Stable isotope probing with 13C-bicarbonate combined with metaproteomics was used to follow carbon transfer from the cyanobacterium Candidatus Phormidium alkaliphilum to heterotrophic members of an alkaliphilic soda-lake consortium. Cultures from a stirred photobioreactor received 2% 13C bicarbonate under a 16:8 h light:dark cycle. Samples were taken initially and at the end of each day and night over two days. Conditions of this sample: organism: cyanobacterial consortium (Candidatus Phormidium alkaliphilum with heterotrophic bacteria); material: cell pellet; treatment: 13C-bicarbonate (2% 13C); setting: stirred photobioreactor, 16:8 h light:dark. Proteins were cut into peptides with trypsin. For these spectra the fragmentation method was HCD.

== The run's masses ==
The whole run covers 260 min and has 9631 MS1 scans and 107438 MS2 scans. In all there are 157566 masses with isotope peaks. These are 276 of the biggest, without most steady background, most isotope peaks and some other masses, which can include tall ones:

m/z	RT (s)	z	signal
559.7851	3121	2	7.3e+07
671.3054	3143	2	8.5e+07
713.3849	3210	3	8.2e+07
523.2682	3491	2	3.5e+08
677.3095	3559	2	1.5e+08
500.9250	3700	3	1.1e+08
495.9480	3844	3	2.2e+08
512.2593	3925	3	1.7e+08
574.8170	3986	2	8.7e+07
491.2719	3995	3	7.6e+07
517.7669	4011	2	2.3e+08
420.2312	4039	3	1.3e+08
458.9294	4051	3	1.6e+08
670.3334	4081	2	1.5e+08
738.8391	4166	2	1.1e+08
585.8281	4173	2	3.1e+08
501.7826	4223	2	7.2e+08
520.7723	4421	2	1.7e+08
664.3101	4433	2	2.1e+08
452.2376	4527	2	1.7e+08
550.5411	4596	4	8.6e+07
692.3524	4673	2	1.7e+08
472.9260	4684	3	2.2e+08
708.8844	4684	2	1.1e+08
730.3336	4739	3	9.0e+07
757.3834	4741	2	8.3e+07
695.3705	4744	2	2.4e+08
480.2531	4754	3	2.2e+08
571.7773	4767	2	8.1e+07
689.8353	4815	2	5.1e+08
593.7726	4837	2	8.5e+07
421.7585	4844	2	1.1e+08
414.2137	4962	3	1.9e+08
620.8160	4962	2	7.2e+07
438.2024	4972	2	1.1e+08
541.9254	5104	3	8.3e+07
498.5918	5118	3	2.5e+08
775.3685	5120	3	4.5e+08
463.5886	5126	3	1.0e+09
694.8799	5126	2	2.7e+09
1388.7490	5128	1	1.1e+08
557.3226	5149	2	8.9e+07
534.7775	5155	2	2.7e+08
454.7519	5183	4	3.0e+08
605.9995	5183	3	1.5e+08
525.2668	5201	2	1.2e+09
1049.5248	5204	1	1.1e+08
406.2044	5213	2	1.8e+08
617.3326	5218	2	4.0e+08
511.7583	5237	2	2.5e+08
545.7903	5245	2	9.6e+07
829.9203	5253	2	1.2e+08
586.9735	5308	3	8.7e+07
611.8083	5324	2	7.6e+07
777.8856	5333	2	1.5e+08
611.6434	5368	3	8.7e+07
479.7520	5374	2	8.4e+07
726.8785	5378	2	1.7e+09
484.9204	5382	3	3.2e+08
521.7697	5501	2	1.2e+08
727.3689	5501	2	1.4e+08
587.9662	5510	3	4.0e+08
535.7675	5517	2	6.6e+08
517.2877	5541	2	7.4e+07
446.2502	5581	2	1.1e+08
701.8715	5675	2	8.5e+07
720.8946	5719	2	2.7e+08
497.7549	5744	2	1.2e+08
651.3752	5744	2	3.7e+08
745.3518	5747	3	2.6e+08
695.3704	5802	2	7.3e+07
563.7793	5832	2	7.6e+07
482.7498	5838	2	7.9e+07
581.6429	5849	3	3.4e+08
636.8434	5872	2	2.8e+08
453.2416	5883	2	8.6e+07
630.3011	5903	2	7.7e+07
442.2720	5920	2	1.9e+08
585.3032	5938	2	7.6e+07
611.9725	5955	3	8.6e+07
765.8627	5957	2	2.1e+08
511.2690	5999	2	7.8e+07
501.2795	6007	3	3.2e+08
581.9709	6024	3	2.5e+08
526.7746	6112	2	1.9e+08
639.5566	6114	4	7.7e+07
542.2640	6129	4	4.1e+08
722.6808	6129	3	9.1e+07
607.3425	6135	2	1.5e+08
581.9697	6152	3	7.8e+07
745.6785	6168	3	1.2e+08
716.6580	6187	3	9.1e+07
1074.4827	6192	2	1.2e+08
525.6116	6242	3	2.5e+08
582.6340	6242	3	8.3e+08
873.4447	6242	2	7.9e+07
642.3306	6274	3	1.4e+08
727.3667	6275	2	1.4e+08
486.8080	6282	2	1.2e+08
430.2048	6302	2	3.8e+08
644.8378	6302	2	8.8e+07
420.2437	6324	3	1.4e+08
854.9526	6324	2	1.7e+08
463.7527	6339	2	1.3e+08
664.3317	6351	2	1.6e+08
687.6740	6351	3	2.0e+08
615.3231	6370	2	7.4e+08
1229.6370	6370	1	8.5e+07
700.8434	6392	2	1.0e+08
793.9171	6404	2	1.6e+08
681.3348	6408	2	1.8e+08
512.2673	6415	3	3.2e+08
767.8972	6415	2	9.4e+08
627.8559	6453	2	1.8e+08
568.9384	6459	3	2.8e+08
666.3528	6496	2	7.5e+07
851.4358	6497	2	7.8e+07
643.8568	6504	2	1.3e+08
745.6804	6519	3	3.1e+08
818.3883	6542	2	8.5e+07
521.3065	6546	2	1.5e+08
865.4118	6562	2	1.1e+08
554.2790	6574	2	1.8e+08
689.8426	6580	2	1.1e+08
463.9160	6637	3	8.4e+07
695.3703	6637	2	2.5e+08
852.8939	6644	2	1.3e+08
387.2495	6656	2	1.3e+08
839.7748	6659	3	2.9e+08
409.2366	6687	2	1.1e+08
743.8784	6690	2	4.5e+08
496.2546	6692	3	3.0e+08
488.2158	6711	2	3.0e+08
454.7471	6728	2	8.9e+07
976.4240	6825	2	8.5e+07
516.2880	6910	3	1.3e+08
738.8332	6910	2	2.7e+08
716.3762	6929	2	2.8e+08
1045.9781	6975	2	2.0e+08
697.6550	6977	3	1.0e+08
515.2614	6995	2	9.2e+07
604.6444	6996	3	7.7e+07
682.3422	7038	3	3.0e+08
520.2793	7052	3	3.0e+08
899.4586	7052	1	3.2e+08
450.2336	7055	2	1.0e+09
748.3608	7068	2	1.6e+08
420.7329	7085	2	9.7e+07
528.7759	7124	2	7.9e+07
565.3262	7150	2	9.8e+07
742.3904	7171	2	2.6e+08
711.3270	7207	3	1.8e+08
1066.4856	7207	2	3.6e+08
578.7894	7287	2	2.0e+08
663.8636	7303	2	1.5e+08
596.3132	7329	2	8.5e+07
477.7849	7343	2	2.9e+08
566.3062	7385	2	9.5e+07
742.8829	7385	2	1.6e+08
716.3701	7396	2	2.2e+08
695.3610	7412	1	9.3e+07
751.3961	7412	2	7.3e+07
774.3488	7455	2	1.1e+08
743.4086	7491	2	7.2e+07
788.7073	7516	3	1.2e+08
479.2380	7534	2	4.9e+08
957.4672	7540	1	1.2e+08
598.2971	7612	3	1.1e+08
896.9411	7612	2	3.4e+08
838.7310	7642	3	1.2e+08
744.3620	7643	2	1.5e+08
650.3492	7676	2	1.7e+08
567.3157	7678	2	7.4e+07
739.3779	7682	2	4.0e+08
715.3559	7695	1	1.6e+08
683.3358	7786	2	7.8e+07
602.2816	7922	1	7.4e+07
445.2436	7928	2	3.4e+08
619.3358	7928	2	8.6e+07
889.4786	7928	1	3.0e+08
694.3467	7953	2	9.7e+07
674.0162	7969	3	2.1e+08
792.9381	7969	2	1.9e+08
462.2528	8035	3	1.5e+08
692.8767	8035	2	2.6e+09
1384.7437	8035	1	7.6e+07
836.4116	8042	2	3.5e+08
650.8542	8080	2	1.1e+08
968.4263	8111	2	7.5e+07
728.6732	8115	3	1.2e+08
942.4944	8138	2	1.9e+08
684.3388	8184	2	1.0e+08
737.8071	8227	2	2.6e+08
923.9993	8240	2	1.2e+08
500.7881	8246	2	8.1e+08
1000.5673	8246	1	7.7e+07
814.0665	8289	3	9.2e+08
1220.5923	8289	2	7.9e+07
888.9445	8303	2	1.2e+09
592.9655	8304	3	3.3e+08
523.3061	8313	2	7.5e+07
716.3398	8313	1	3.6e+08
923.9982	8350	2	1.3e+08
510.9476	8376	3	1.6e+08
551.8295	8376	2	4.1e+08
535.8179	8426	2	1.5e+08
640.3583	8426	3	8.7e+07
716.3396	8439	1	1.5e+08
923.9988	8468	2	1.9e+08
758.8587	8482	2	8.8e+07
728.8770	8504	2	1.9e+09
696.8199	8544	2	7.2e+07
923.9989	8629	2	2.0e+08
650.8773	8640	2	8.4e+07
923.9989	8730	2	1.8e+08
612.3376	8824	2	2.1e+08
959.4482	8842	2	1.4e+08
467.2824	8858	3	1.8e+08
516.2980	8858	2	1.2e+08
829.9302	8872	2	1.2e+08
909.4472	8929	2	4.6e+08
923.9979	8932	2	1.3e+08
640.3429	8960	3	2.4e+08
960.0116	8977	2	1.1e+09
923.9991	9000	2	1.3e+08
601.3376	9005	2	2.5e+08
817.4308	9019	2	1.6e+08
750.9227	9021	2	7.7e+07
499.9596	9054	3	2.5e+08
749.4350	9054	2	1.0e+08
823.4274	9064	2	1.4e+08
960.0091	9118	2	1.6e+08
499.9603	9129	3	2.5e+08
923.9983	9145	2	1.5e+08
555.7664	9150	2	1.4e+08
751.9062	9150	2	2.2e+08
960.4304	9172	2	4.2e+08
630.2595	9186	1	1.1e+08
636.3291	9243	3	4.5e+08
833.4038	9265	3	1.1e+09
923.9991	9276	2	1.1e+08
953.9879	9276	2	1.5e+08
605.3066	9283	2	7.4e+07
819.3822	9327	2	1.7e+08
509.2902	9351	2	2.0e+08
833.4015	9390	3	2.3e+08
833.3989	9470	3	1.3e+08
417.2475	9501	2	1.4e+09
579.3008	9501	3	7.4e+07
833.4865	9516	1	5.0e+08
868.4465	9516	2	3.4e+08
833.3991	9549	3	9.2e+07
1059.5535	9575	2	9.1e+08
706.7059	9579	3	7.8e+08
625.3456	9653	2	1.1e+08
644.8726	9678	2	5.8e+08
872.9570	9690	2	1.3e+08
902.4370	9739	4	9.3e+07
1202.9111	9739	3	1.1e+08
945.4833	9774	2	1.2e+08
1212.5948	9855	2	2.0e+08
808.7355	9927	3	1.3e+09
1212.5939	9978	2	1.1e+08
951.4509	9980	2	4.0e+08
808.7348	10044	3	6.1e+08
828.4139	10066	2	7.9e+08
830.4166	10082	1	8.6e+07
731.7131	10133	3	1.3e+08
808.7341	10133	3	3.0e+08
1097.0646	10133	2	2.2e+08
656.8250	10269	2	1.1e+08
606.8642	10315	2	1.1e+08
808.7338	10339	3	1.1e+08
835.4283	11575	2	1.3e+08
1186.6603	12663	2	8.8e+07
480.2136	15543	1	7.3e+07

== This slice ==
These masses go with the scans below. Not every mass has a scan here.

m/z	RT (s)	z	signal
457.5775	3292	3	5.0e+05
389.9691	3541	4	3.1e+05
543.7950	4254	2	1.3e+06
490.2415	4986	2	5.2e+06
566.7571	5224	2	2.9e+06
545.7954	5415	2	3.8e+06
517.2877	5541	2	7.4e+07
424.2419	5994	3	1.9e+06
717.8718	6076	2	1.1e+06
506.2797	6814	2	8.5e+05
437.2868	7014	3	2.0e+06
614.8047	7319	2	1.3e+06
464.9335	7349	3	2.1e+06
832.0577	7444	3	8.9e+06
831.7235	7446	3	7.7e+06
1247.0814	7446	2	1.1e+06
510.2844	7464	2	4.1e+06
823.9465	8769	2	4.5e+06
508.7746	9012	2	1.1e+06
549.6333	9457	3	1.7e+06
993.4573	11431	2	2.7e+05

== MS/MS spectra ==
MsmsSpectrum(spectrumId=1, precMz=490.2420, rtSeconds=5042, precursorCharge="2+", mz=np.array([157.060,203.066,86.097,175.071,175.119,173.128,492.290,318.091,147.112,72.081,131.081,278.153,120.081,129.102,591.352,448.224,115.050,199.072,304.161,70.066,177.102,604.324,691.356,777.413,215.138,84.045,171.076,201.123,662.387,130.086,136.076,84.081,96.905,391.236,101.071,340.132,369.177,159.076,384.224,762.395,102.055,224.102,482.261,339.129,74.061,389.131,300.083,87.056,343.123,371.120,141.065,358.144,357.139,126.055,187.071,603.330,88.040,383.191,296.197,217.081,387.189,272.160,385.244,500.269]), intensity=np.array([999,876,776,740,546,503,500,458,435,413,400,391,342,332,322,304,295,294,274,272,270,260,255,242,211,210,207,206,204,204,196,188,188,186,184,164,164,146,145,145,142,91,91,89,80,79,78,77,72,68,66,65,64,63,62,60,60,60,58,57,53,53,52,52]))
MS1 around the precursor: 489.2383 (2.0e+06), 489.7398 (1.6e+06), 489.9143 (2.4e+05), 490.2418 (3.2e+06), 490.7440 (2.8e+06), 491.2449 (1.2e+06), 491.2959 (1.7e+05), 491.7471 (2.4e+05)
Ranked matches:
1. SDDAVTLMK (confidence 99%)
Peaks accounted for: 147.11 (y1), 278.15 (y2), 391.24 (y3), 492.29 (y4), 591.35 (y5), 662.39 (y6), 777.41 (y7), 203.07 (b2), 318.09 (b3), 389.13 (b4), 129.10 (y1-H2O), 130.09 (y1-NH3), 300.08 (b3-H2O), 371.12 (b4-H2O), 175.07 (a2), 272.16 (internal AVT), 385.24 (internal AVTL), 387.19 (internal DAVT), 72.08 (immonium V), 74.06 (immonium T), 84.08 (immonium K-NH3), 86.10 (immonium L/I), 88.04 (immonium D)

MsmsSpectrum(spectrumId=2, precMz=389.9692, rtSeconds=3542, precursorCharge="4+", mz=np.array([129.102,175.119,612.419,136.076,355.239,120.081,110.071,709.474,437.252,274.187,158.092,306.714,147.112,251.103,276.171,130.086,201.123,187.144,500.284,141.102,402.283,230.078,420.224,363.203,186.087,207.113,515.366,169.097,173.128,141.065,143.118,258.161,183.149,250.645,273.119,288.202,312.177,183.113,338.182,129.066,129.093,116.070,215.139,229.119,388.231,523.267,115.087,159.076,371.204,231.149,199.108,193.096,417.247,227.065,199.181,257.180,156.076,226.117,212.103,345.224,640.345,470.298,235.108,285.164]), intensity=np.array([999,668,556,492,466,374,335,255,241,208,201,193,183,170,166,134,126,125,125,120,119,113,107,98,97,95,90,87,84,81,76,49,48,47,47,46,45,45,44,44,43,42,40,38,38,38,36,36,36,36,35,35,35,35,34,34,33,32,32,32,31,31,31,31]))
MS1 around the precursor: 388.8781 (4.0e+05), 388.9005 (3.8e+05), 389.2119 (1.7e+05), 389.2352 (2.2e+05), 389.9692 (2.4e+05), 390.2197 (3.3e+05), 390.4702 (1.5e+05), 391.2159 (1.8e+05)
Ranked matches:
1. KFSGQDNAPPLKVR (confidence 99%)
Peaks accounted for: 175.12 (y1), 274.19 (y2), 402.28 (y3), 515.37 (y4), 612.42 (y5), 306.71 (y5++), 709.47 (y6), 355.24 (y6++), 276.17 (b2), 363.20 (b3), 420.22 (b4), 158.09 (y1-NH3), 258.16 (b2-H2O), 141.10 (internal AP-CO), 169.10 (internal AP), 186.09 (internal GQ), 207.11 (internal FS-CO), 230.08 (internal DN), 235.11 (internal FS), 273.12 (internal SGQ), 120.08 (immonium F)

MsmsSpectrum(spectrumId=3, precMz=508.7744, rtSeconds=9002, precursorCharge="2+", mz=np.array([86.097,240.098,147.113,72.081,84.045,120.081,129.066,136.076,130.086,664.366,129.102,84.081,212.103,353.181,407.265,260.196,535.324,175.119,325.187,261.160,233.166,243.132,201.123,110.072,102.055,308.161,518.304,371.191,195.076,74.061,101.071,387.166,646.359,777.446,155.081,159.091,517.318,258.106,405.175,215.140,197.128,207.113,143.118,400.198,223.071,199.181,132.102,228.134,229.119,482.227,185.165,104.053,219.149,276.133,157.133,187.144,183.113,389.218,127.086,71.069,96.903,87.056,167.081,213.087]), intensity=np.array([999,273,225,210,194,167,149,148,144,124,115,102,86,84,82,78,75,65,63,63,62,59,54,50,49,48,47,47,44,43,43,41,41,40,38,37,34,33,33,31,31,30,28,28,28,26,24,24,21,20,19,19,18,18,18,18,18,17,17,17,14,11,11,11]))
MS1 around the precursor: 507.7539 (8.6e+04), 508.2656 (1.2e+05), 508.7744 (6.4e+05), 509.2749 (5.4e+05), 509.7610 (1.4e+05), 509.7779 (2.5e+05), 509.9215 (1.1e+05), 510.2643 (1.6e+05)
Ranked matches:
1. (-17.03)-QQIEQFIK (confidence 99%)
Peaks accounted for: 147.11 (y1), 260.20 (y2), 407.27 (y3), 535.32 (y4), 664.37 (y5), 777.45 (y6), 240.10 (b2), 353.18 (b3), 482.23 (b4), 129.10 (y1-H2O), 130.09 (y1-NH3), 646.36 (y5-H2O), 223.07 (b2-NH3), 84.05 (a1), 212.10 (a2), 325.19 (a3), 215.14 (internal IE-CO), 233.17 (internal FI-CO), 243.13 (internal IE), 258.11 (internal EQ), 261.16 (internal FI), 276.13 (internal QF), 371.19 (internal QIE), 387.17 (internal EQF-H2O), 389.22 (internal QFI), 405.18 (internal EQF), 84.08 (immonium K-NH3), 86.10 (immonium L/I), 101.07 (immonium Q), 102.06 (immonium E), 120.08 (immonium F)

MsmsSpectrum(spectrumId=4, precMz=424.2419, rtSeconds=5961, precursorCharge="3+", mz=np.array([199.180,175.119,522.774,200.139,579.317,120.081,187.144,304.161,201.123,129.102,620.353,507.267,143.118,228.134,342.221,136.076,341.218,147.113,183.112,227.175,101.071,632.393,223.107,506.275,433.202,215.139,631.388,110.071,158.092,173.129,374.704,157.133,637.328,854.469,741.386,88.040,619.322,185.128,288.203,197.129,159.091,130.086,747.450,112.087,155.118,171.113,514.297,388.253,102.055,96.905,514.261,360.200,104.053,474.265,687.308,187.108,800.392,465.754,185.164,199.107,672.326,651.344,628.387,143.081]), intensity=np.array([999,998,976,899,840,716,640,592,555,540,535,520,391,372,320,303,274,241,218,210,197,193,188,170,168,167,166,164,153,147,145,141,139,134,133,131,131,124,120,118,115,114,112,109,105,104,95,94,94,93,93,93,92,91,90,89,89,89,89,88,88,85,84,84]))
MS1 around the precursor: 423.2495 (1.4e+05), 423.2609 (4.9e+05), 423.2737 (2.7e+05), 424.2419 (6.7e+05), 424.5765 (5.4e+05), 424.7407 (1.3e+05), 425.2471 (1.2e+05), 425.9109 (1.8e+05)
Ranked matches:
1. ILNLLRDEER (confidence 99%)
Peaks accounted for: 175.12 (y1), 304.16 (y2), 433.20 (y3), 465.75 (y7++), 522.77 (y8++), 579.32 (y9++), 227.18 (b2), 341.22 (b3), 158.09 (y1-NH3), 687.31 (y5-NH3), 800.39 (y6-NH3), 514.26 (y8-NH3++), 199.18 (a2), 88.04 (immonium D), 102.06 (immonium E), 112.09 (immonium R-NH3)

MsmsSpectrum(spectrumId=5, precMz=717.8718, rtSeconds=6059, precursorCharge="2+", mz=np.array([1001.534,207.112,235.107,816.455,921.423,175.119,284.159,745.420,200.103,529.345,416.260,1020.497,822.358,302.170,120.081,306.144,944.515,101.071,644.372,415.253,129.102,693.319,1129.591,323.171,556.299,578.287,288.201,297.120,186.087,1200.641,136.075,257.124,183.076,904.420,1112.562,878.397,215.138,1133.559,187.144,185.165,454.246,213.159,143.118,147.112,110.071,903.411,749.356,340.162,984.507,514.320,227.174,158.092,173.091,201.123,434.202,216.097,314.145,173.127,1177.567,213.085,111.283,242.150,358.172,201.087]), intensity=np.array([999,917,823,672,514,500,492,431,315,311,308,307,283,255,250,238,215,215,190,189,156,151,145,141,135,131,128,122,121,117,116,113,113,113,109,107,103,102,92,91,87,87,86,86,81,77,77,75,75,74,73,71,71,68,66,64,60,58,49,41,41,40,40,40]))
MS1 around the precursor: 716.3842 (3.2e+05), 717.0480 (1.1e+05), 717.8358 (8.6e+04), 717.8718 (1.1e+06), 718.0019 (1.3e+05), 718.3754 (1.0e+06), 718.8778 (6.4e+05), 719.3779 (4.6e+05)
Ranked matches:
1. SFAQGQATDIQIR (confidence 99%)
Peaks accounted for: 175.12 (y1), 288.20 (y2), 416.26 (y3), 529.35 (y4), 644.37 (y5), 745.42 (y6), 816.46 (y7), 944.52 (y8), 1001.53 (y9), 1129.59 (y10), 1200.64 (y11), 235.11 (b2), 306.14 (b3), 434.20 (b4), 158.09 (y1-NH3), 984.51 (y9-NH3), 1112.56 (y10-NH3), 556.30 (y10-H2O++), 207.11 (a2), 173.09 (internal AT), 186.09 (internal QG), 200.10 (internal AQ), 242.15 (internal IQ), 257.12 (internal AQG), 314.15 (internal QGQ), 358.17 (internal GQAT), 101.07 (immonium Q), 120.08 (immonium F)

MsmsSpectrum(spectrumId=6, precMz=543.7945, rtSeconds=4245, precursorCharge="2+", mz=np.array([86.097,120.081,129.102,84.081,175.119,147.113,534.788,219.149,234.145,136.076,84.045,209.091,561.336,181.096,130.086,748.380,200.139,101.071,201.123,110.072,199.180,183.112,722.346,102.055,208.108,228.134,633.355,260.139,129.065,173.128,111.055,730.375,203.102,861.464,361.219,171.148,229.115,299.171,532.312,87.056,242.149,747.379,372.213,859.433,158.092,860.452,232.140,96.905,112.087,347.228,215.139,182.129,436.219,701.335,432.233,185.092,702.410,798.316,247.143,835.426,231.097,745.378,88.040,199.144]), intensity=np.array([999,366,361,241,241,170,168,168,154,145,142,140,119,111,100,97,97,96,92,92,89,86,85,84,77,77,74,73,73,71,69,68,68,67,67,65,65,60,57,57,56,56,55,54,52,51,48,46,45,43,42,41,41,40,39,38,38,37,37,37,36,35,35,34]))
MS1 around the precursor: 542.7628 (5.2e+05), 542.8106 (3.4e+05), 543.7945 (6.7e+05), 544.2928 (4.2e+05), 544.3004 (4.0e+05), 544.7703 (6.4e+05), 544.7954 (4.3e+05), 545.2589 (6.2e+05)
Ranked matches:
1. QPLETGNLSK (confidence 99%)
Peaks accounted for: 147.11 (y1), 234.15 (y2), 347.23 (y3), 748.38 (y7), 861.46 (y8), 129.10 (y1-H2O), 130.09 (y1-NH3), 730.38 (y7-H2O), 208.11 (b2-H2O), 209.09 (b2-NH3), 722.35 (b7-H2O), 835.43 (b8-H2O), 101.07 (a1), 534.79 (p-H2O++), 84.05 (immonium E-H2O), 84.08 (immonium K-NH3), 86.10 (immonium L/I), 87.06 (immonium N), 102.06 (immonium E)

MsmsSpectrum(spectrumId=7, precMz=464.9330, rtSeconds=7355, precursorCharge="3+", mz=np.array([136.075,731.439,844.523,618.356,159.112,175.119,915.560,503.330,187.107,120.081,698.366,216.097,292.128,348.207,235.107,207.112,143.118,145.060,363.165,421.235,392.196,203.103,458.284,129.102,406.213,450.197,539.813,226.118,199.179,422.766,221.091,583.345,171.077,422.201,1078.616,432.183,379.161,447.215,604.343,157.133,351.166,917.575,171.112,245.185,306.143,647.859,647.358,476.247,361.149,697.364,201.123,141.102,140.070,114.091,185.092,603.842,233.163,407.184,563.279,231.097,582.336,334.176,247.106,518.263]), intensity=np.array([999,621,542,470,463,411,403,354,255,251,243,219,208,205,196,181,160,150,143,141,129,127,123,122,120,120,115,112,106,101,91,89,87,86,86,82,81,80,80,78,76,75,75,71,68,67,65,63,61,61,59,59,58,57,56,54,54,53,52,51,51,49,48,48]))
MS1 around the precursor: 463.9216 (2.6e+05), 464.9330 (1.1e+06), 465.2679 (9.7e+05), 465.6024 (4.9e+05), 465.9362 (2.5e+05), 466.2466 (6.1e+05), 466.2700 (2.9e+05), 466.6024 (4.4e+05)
Ranked matches:
1. VSGAYALIDSLKR (confidence 99%)
Peaks accounted for: 175.12 (y1), 503.33 (y4), 618.36 (y5), 731.44 (y6), 844.52 (y7), 422.77 (y7++), 915.56 (y8), 458.28 (y8++), 1078.62 (y9), 539.81 (y9++), 603.84 (y11++), 647.36 (y12++), 187.11 (b2), 226.12 (b3-H2O), 159.11 (a2), 145.06 (internal SG), 201.12 (internal SL), 207.11 (internal AY-CO), 216.10 (internal SGA), 235.11 (internal AY), 292.13 (internal GAY), 306.14 (internal AYA), 363.17 (internal GAYA), 379.16 (internal SGAY), 136.08 (immonium Y), 604.34 (y11++ M+1), 647.86 (y12++ M+1)

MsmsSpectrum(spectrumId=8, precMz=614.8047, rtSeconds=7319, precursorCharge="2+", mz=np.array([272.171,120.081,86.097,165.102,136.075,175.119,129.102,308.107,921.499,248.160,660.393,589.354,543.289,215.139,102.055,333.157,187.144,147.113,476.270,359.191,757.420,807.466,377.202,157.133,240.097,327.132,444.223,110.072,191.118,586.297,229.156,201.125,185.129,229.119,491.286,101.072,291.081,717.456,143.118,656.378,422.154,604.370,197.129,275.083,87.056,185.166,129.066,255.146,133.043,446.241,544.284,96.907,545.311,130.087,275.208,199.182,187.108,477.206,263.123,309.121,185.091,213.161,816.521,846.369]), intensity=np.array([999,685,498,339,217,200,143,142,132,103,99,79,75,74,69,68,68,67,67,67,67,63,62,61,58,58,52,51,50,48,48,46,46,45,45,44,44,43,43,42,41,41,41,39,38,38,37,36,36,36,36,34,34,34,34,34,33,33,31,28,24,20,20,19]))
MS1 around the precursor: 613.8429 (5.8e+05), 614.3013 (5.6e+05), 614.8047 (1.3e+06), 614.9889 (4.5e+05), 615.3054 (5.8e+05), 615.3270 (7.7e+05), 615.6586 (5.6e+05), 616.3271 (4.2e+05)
Ranked matches:
1. FC(+57.02)NFALVETK (confidence 99%)
Peaks accounted for: 147.11 (y1), 248.16 (y2), 377.20 (y3), 476.27 (y4), 589.35 (y5), 660.39 (y6), 807.47 (y7), 921.50 (y8), 308.11 (b2), 422.15 (b3), 129.10 (y1-H2O), 130.09 (y1-NH3), 359.19 (y3-H2O), 333.16 (internal NFA), 446.24 (internal NFAL), 86.10 (immonium L/I), 87.06 (immonium N), 102.06 (immonium E), 120.08 (immonium F), 133.04 (immonium C(cam))

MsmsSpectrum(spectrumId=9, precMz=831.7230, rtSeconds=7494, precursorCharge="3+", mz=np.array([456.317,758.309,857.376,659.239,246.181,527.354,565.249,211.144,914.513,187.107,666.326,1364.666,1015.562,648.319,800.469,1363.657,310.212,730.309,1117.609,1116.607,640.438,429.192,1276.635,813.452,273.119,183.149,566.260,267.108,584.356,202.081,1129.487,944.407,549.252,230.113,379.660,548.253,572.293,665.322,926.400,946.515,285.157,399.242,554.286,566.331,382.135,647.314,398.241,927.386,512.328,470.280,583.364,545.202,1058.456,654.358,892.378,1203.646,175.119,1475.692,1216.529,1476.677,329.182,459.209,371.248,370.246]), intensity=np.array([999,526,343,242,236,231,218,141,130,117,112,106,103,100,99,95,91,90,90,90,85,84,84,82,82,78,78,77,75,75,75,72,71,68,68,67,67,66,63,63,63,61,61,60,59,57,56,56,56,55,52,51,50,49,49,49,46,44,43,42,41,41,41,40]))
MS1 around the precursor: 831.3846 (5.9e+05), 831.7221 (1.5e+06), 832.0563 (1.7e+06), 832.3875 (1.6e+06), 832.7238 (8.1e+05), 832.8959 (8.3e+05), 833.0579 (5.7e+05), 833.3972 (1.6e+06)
Ranked matches:
1. HEDYNVVSNASC(+57.02)TTNC(+57.02)LAPIVK as its M+1 isotope (confidence 99%)
Peaks accounted for: 246.18 (y2), 456.32 (y4), 527.35 (y5), 640.44 (y6), 800.47 (y7), 914.51 (y8), 1015.56 (y9), 1116.61 (y10), 1276.64 (y11), 1363.66 (y12), 267.11 (b2), 382.14 (b3), 545.20 (b4), 659.24 (b5), 758.31 (b6), 379.66 (b6++), 857.38 (b7), 429.19 (b7++), 944.41 (b8), 1058.46 (b9), 1129.49 (b10), 565.25 (b10++), 1216.53 (b11), 926.40 (b8-H2O), 927.39 (b8-NH3), 730.31 (a6), 183.15 (internal PI-CO), 187.11 (internal VS), 202.08 (internal SN), 211.14 (internal PI), 273.12 (internal SNA), 310.21 (internal PIV), 1117.61 (y10 M+1), 1364.67 (y12 M+1)

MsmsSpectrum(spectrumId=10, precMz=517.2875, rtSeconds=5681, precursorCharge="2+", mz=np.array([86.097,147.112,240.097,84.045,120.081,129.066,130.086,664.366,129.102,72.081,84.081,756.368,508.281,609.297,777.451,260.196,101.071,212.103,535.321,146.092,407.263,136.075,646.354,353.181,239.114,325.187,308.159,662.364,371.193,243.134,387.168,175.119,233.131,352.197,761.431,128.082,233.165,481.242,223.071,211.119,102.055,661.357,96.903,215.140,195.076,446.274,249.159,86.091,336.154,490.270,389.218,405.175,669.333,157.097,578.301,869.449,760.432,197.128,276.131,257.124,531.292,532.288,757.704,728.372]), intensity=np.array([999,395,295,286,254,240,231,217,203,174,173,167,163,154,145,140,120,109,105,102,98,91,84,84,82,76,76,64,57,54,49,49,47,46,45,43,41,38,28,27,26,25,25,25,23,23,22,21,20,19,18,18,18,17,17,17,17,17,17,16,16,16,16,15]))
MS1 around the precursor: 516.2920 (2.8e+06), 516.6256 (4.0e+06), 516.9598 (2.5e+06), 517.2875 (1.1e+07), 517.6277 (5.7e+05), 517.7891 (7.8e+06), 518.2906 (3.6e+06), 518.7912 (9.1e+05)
Against scan 3, this peptide measures about 17.03 Da heavier. Shared peaks include scan 3's y1, y2, y3, y4, y5 and y6. Moved by the same mass: scan 3's b2 to 257.12.
Ranked matches:
1. QQIEQFIK (confidence 99%)
Peaks accounted for: 147.11 (y1), 260.20 (y2), 407.26 (y3), 535.32 (y4), 664.37 (y5), 777.45 (y6), 257.12 (b2), 129.10 (y1-H2O), 130.09 (y1-NH3), 646.35 (y5-H2O), 239.11 (b2-H2O), 240.10 (b2-NH3), 352.20 (b3-H2O), 353.18 (b3-NH3), 481.24 (b4-H2O), 609.30 (b5-H2O), 756.37 (b6-H2O), 869.45 (b7-H2O), 101.07 (a1), 508.28 (p-H2O++), 215.14 (internal IE-CO), 243.13 (internal IE), 371.19 (internal QIE), 387.17 (internal EQF-H2O), 389.22 (internal QFI), 405.18 (internal EQF), 84.05 (immonium E-H2O), 84.08 (immonium K-NH3), 86.10 (immonium L/I), 102.06 (immonium E), 120.08 (immonium F)

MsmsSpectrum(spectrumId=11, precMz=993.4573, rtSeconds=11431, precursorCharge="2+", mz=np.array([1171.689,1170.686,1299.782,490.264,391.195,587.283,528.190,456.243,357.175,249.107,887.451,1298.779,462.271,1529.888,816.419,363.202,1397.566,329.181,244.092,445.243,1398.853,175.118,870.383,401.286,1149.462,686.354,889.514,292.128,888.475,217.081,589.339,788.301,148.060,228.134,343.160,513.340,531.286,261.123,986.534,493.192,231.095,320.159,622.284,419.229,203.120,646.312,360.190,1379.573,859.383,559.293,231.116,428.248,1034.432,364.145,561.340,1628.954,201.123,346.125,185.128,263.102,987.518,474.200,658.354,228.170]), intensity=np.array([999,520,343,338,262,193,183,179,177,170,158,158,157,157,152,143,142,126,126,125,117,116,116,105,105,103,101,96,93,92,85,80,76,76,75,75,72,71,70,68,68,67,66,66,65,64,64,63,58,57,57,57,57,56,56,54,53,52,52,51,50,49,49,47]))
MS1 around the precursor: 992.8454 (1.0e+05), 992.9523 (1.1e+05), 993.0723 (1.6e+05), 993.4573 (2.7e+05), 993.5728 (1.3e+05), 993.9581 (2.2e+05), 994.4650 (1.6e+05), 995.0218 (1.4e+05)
Ranked matches:
1. VAGYVVPGDEEPYVFDTE (confidence 90%)
Peaks accounted for: 148.06 (y1), 249.11 (y2), 870.38 (y7), 1397.57 (y12), 228.13 (b3), 391.20 (b4), 490.26 (b5), 589.34 (b6), 231.10 (y2-H2O), 346.13 (y3-H2O), 493.19 (y4-H2O), 1379.57 (y12-H2O), 363.20 (a4), 462.27 (a5), 561.34 (a6)

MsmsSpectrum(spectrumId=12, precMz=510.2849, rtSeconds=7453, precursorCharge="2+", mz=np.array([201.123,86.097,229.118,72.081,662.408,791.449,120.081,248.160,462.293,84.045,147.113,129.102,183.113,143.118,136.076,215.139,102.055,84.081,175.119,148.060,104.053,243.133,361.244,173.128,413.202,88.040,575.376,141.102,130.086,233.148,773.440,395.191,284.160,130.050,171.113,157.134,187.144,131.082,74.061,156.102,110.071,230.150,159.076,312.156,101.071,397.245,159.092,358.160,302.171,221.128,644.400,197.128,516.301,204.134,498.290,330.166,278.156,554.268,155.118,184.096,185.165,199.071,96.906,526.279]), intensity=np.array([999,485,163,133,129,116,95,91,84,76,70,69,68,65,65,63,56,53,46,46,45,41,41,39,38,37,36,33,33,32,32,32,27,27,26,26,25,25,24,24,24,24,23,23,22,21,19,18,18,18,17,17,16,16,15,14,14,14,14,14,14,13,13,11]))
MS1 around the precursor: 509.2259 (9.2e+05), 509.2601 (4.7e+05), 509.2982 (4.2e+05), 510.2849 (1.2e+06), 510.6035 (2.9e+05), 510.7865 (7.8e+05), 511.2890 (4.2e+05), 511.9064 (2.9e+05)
Ranked matches:
1. DLESLTLTK (confidence 99%)
Peaks accounted for: 147.11 (y1), 248.16 (y2), 361.24 (y3), 462.29 (y4), 575.38 (y5), 662.41 (y6), 791.45 (y7), 229.12 (b2), 358.16 (b3), 129.10 (y1-H2O), 130.09 (y1-NH3), 230.15 (y2-H2O), 644.40 (y6-H2O), 773.44 (y7-H2O), 88.04 (a1), 201.12 (a2), 330.17 (a3), 187.14 (internal LT-CO), 197.13 (internal LT-H2O), 215.14 (internal LT), 243.13 (internal LE), 284.16 (internal SLT-H2O), 302.17 (internal SLT), 74.06 (immonium T), 84.05 (immonium E-H2O), 84.08 (immonium K-NH3), 86.10 (immonium L/I), 102.06 (immonium E)

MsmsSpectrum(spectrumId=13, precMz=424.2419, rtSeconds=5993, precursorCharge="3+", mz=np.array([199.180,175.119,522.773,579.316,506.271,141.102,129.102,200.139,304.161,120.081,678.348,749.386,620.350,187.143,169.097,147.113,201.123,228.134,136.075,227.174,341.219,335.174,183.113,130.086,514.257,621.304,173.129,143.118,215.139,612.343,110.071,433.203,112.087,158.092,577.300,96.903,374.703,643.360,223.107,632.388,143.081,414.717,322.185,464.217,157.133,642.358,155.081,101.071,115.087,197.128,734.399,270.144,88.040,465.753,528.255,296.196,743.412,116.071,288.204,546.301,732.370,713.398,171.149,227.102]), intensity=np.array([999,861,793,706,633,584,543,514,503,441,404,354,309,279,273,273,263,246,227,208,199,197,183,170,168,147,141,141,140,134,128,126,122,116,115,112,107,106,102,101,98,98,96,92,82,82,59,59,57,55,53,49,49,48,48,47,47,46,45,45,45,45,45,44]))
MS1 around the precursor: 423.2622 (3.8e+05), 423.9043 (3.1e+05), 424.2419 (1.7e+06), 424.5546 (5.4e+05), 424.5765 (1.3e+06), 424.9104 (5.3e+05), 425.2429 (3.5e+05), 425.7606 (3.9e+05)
The same precursor as scan 4. The peaks in common include scan 4's b2, b3, y1, y2, y3, y7++, y8++ and y9++.
Ranked matches:
1. ILNLLRDEER (confidence 99%)
Peaks accounted for: 175.12 (y1), 304.16 (y2), 433.20 (y3), 465.75 (y7++), 522.77 (y8++), 579.32 (y9++), 227.17 (b2), 341.22 (b3), 158.09 (y1-NH3), 514.26 (y8-NH3++), 199.18 (a2), 88.04 (immonium D), 112.09 (immonium R-NH3)

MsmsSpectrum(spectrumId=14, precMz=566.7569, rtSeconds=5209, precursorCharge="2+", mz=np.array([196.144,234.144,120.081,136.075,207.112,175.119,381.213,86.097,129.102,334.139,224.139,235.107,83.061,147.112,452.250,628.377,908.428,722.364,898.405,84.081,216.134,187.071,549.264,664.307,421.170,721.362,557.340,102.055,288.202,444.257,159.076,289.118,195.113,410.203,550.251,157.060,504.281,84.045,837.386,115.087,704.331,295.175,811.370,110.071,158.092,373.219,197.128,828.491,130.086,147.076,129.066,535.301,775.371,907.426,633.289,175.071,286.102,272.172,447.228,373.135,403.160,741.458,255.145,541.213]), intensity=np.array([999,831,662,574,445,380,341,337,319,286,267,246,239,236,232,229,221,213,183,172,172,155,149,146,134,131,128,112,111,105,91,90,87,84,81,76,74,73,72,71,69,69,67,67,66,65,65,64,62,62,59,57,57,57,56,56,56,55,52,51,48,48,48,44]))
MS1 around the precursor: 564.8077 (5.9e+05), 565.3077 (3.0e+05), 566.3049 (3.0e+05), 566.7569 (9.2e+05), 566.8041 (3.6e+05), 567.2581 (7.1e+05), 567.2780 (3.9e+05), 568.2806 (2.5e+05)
Ranked matches:
1. YASFC(+57.02)SEIR (confidence 99%)
Peaks accounted for: 175.12 (y1), 288.20 (y2), 504.28 (y4), 664.31 (y5), 811.37 (y6), 898.41 (y7), 235.11 (b2), 158.09 (y1-NH3), 207.11 (a2), 84.05 (immonium E-H2O), 86.10 (immonium L/I), 102.06 (immonium E), 120.08 (immonium F), 136.08 (immonium Y)

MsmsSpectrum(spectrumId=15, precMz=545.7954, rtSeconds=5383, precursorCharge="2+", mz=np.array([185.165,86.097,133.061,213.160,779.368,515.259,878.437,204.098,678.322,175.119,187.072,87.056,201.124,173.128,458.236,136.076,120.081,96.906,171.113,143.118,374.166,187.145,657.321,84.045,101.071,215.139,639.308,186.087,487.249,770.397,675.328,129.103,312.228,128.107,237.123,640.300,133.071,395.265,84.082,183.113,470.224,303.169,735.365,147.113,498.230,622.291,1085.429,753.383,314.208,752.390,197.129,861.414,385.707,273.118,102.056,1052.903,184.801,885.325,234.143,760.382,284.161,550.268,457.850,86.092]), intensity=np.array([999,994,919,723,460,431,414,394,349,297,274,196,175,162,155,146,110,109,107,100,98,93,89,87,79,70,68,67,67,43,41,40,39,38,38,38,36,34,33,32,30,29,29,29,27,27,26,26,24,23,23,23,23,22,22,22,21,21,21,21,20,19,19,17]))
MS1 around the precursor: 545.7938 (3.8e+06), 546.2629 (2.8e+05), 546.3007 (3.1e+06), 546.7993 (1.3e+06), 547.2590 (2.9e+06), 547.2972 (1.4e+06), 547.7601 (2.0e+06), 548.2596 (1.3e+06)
Ranked matches:
1. LVVTYGPADR (confidence 90%)
Peaks accounted for: 175.12 (y1), 458.24 (y4), 515.26 (y5), 678.32 (y6), 779.37 (y7), 878.44 (y8), 213.16 (b2), 312.23 (b3), 273.12 (y2-NH3), 498.23 (y5-NH3), 861.41 (y8-NH3), 395.27 (b4-H2O), 185.17 (a2), 173.13 (internal VT-CO), 183.11 (internal VT-H2O), 187.07 (internal AD), 201.12 (internal VT), 86.10 (immonium L/I), 136.08 (immonium Y)

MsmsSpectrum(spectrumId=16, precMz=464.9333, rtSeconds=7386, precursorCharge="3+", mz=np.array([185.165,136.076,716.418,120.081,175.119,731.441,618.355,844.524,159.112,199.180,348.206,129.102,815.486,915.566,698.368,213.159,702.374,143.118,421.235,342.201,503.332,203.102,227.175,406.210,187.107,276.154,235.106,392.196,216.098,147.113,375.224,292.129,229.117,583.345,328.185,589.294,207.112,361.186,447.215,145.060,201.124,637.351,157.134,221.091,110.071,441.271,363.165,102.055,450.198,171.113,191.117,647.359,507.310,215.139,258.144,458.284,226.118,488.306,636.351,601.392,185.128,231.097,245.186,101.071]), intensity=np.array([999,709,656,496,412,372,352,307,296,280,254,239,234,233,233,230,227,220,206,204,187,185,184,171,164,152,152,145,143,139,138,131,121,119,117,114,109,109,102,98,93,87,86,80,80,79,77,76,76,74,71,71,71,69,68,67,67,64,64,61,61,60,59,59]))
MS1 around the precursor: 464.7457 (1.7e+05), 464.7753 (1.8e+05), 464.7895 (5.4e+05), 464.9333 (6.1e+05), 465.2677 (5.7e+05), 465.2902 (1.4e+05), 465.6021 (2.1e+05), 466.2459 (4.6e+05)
The same precursor as scan 7. Recurring here: scan 7's y1, y4, y5, y6, y7, y8, y8++ and y12++.
Ranked matches:
1. VSGAYALIDSLKR (confidence 99%)
Peaks accounted for: 175.12 (y1), 503.33 (y4), 618.36 (y5), 731.44 (y6), 844.52 (y7), 915.57 (y8), 458.28 (y8++), 647.36 (y12++), 187.11 (b2), 226.12 (b3-H2O), 159.11 (a2), 216.10 (internal SGA), 292.13 (internal GAY), 342.20 (internal LID), 363.17 (internal GAYA), 136.08 (immonium Y)
Likely interfering peptide: LVDLLVEK, 2+, precursor 464.79. Ions: 147.11 (y1), 213.16 (b2), 276.15 (y2), 328.19 (b3), 375.22 (y3), 441.27 (b4), 488.31 (y4), 601.39 (y5), 716.42 (y6), 815.49 (y7)

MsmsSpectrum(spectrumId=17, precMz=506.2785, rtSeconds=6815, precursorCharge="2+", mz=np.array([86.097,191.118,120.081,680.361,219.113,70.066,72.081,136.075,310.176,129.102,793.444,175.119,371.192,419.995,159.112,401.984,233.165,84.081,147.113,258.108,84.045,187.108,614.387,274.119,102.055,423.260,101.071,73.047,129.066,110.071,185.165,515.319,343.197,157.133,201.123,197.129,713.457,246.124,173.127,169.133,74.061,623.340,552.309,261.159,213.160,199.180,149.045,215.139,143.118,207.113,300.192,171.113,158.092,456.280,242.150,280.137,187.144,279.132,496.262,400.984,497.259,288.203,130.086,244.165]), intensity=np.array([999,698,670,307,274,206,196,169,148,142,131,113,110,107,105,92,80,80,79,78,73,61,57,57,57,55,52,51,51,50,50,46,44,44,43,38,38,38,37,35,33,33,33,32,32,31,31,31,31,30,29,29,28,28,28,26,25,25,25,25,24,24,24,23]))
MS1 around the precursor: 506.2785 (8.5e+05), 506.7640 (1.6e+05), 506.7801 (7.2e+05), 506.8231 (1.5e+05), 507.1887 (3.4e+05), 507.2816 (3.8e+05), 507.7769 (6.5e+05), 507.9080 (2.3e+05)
Ranked matches:
1. AFIGAEIYK (confidence 99%)
Peaks accounted for: 147.11 (y1), 310.18 (y2), 423.26 (y3), 623.34 (y5), 680.36 (y6), 793.44 (y7), 219.11 (b2), 129.10 (y1-H2O), 130.09 (y1-NH3), 191.12 (a2), 101.07 (internal GA-CO), 129.07 (internal GA), 143.12 (internal IG-CO), 171.11 (internal IG), 233.17 (internal FI-CO), 242.15 (internal IGA), 258.11 (internal GAE), 261.16 (internal FI), 371.19 (internal IGAE), 84.05 (immonium E-H2O), 84.08 (immonium K-NH3), 86.10 (immonium L/I), 102.06 (immonium E), 120.08 (immonium F), 136.08 (immonium Y)

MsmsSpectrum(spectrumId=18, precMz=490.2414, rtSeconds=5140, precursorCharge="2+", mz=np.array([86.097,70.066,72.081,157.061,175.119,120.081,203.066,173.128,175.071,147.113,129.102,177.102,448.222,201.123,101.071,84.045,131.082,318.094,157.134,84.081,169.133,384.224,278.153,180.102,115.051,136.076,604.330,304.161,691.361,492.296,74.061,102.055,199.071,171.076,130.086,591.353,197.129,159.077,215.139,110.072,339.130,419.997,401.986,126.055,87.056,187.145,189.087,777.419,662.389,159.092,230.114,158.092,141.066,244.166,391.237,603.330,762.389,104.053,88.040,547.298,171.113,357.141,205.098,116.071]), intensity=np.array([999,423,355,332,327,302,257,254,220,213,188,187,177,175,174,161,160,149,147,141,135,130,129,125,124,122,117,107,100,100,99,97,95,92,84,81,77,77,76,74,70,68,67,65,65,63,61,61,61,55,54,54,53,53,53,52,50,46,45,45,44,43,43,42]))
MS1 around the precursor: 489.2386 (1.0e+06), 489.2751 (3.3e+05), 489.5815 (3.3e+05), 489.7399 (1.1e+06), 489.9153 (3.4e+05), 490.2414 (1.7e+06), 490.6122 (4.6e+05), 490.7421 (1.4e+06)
The same precursor as scan 1, but 2 min later. Shared peaks include scan 1's b2, b3, y1, y2, y3, y5, y6 and y7.
Ranked matches:
1. SDDAVTLMK (confidence 99%)
Peaks accounted for: 147.11 (y1), 278.15 (y2), 391.24 (y3), 591.35 (y5), 662.39 (y6), 777.42 (y7), 203.07 (b2), 318.09 (b3), 129.10 (y1-H2O), 130.09 (y1-NH3), 175.07 (a2), 72.08 (immonium V), 74.06 (immonium T), 84.08 (immonium K-NH3), 86.10 (immonium L/I), 88.04 (immonium D), 104.05 (immonium M)

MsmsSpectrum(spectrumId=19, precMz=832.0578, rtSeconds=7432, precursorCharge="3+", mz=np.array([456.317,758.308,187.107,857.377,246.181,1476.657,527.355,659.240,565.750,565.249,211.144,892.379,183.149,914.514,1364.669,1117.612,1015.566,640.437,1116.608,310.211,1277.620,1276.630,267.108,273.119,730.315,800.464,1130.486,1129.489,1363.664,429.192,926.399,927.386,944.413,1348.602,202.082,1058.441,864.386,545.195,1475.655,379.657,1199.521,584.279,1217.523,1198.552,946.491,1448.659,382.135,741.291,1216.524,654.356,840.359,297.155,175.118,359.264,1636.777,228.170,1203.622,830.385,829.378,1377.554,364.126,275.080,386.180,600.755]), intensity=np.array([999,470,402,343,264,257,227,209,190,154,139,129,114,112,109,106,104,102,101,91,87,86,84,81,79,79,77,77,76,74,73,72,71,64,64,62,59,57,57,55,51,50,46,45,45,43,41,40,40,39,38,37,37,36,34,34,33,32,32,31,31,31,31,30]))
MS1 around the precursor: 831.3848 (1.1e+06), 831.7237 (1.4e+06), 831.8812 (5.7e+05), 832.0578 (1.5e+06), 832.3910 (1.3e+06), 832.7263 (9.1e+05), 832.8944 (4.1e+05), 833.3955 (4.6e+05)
Ranked matches:
1. HEDYNVVSNASC(+57.02)TTNC(+57.02)LAPIVK as its M+2 isotope (confidence 99%)
Peaks accounted for: 246.18 (y2), 359.26 (y3), 456.32 (y4), 527.36 (y5), 640.44 (y6), 800.46 (y7), 914.51 (y8), 1015.57 (y9), 1116.61 (y10), 1276.63 (y11), 1363.66 (y12), 267.11 (b2), 382.14 (b3), 545.20 (b4), 659.24 (b5), 758.31 (b6), 379.66 (b6++), 857.38 (b7), 429.19 (b7++), 944.41 (b8), 1058.44 (b9), 1129.49 (b10), 565.25 (b10++), 1216.52 (b11), 228.17 (y2-H2O), 364.13 (b3-H2O), 741.29 (b6-NH3), 840.36 (b7-NH3), 926.40 (b8-H2O), 927.39 (b8-NH3), 730.32 (a6), 829.38 (a7), 183.15 (internal PI-CO), 187.11 (internal VS), 202.08 (internal SN), 211.14 (internal PI), 273.12 (internal SNA), 275.08 (internal NC(+57.02)), 310.21 (internal PIV), 565.75 (b10++ M+1), 830.39 (a7 M+1), 1117.61 (y10 M+1), 1130.49 (b10 M+1), 1217.52 (b11 M+1), 1364.67 (y12 M+1)

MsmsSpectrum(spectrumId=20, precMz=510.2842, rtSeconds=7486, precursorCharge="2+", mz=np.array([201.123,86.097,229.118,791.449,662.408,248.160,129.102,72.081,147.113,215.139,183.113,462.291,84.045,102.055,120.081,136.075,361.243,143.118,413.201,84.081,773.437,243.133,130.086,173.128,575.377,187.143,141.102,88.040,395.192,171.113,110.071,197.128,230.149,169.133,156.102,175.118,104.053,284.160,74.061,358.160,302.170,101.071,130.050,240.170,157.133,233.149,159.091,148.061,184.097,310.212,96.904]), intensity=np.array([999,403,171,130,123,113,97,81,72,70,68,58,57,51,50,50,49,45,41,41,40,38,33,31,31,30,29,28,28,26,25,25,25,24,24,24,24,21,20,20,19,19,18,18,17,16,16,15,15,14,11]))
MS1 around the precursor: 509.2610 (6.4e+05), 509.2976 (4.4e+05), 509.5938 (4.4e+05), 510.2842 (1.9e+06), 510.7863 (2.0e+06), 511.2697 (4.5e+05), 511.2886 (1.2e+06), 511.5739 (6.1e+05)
Same precursor as scan 12. The peaks in common include that scan's b3, y1, y2, y3, y4, y5, y6 and y7.
Ranked matches:
1. DLESLTLTK (confidence 99%)
Peaks accounted for: 147.11 (y1), 248.16 (y2), 361.24 (y3), 462.29 (y4), 575.38 (y5), 662.41 (y6), 791.45 (y7), 229.12 (b2), 358.16 (b3), 129.10 (y1-H2O), 130.09 (y1-NH3), 230.15 (y2-H2O), 773.44 (y7-H2O), 88.04 (a1), 201.12 (a2), 187.14 (internal LT-CO), 197.13 (internal LT-H2O), 215.14 (internal LT), 243.13 (internal LE), 284.16 (internal SLT-H2O), 302.17 (internal SLT), 74.06 (immonium T), 84.05 (immonium E-H2O), 84.08 (immonium K-NH3), 86.10 (immonium L/I), 102.06 (immonium E)

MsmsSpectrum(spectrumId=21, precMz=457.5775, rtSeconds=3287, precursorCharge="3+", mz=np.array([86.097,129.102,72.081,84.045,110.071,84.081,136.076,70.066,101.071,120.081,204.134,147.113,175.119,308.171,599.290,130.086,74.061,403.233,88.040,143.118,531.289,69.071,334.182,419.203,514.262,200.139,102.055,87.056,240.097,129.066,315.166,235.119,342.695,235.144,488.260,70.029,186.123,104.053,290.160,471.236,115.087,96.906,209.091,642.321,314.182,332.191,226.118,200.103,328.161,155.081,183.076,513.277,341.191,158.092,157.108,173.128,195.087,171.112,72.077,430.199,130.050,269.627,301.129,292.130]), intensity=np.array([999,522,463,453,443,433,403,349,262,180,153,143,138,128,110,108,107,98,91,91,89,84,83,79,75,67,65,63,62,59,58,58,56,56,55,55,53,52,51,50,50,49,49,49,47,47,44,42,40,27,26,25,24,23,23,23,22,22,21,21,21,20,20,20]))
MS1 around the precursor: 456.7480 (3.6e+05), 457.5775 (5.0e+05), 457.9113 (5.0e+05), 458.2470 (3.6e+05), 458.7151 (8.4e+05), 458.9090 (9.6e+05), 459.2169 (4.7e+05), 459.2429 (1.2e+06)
Ranked matches:
1. GLHYQIQQAQGK (confidence 99%)
Peaks accounted for: 147.11 (y1), 74.06 (y1++), 204.13 (y2), 332.19 (y3), 403.23 (y4), 531.29 (y5), 171.11 (b2), 308.17 (b3), 471.24 (b4), 599.29 (b5), 129.10 (y1-H2O), 130.09 (y1-NH3), 186.12 (y2-H2O), 314.18 (y3-H2O), 315.17 (y3-NH3), 514.26 (y5-NH3), 642.32 (y6-NH3), 290.16 (b3-H2O), 143.12 (a2), 200.10 (internal QA), 292.13 (internal YQ), 301.13 (internal HY), 328.16 (internal QQA), 84.05 (immonium Q-NH3), 84.08 (immonium K-NH3), 86.10 (immonium L/I), 101.07 (immonium Q), 110.07 (immonium H), 136.08 (immonium Y)

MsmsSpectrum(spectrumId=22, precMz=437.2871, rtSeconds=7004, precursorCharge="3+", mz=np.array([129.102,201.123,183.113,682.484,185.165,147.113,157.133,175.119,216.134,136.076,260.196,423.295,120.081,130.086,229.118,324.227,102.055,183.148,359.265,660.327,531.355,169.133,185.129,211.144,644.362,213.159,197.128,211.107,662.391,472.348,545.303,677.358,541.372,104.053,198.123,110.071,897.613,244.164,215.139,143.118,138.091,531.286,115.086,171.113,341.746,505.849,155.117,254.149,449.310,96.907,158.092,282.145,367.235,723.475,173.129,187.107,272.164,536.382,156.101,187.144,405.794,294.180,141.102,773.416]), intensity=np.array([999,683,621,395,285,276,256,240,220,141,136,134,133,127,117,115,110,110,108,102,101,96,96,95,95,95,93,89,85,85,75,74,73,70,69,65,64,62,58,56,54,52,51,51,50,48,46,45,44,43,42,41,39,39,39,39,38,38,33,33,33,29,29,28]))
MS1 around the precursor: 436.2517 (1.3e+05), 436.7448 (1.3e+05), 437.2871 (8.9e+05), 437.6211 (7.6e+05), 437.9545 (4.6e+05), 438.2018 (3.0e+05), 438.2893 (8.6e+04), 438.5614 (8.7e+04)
Ranked matches:
1. EVALSKPIIVIK (confidence 99%)
Peaks accounted for: 147.11 (y1), 260.20 (y2), 359.27 (y3), 472.35 (y4), 682.48 (y6), 341.75 (y6++), 405.79 (y7++), 897.61 (y8), 449.31 (y8++), 505.85 (y9++), 541.37 (y10++), 229.12 (b2), 129.10 (y1-H2O), 130.09 (y1-NH3), 211.11 (b2-H2O), 282.15 (b3-H2O), 102.06 (a1), 201.12 (a2), 324.23 (internal PII), 423.30 (internal PIIV), 536.38 (internal PIIVI)

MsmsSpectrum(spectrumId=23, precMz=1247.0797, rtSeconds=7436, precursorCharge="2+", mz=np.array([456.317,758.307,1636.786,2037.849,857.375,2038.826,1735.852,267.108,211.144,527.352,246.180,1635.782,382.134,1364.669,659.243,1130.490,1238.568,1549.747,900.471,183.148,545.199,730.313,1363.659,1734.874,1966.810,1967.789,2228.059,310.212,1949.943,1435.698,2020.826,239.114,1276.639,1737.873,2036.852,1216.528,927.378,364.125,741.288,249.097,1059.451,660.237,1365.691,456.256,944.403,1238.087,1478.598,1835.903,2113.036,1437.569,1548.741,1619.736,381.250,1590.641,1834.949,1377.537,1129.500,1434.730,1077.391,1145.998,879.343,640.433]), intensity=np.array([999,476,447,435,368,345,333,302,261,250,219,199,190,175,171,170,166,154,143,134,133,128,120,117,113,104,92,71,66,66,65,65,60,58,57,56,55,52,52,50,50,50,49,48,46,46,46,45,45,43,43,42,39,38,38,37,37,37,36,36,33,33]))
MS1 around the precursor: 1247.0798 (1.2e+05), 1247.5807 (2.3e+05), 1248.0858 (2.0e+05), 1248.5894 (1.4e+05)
Ranked matches:
1. HEDYNVVSN(+0.98)ASC(+57.02)TTNC(+57.02)LAPIVK (confidence 45%)
2. HEDYNVVSNASC(+57.02)TTNC(+57.02)LAPIVK as its M+1 isotope (confidence 40%)
Peaks accounted for (best match): 246.18 (y2), 456.32 (y4), 527.35 (y5), 640.43 (y6), 1276.64 (y11), 1363.66 (y12), 1434.73 (y13), 1549.75 (y14), 1636.79 (y15), 1735.85 (y16), 267.11 (b2), 382.13 (b3), 545.20 (b4), 659.24 (b5), 758.31 (b6), 857.38 (b7), 944.40 (b8), 1059.45 (b9), 1130.49 (b10), 1377.54 (b12), 1478.60 (b13), 1966.81 (b17), 2037.85 (b18), 1619.74 (y15-NH3), 249.10 (b2-H2O), 364.13 (b3-H2O), 741.29 (b6-NH3), 927.38 (b8-NH3), 2020.83 (b18-NH3), 239.11 (a2), 730.31 (a6), 1238.09 (p-H2O++), 1238.57 (p-NH3++), 183.15 (internal PI-CO), 211.14 (internal PI), 310.21 (internal PIV), 381.25 (internal APIV), 1364.67 (y12 M+1)

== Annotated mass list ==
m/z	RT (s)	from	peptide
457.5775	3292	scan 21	GLHYQIQQAQGK
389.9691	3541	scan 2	KFSGQDNAPPLKVR
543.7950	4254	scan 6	QPLETGNLSK
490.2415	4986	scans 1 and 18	SDDAVTLMK
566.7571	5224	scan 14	YASFC(+57.02)SEIR
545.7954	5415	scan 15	LVVTYGPADR
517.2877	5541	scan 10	QQIEQFIK
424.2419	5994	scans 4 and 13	ILNLLRDEER
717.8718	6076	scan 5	SFAQGQATDIQIR
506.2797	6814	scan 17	AFIGAEIYK
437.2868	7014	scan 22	EVALSKPIIVIK
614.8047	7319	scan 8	FC(+57.02)NFALVETK
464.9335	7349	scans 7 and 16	VSGAYALIDSLKR
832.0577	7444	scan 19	HEDYNVVSNASC(+57.02)TTNC(+57.02)LAPIVK as its M+2 isotope
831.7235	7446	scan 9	HEDYNVVSNASC(+57.02)TTNC(+57.02)LAPIVK as its M+1 isotope
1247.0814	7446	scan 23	HEDYNVVSN(+0.98)ASC(+57.02)TTNC(+57.02)LAPIVK (uncertain)
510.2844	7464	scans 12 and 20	DLESLTLTK
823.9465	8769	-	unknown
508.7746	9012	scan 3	(-17.03)-QQIEQFIK
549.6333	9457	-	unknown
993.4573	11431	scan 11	VAGYVVPGDEEPYVFDTE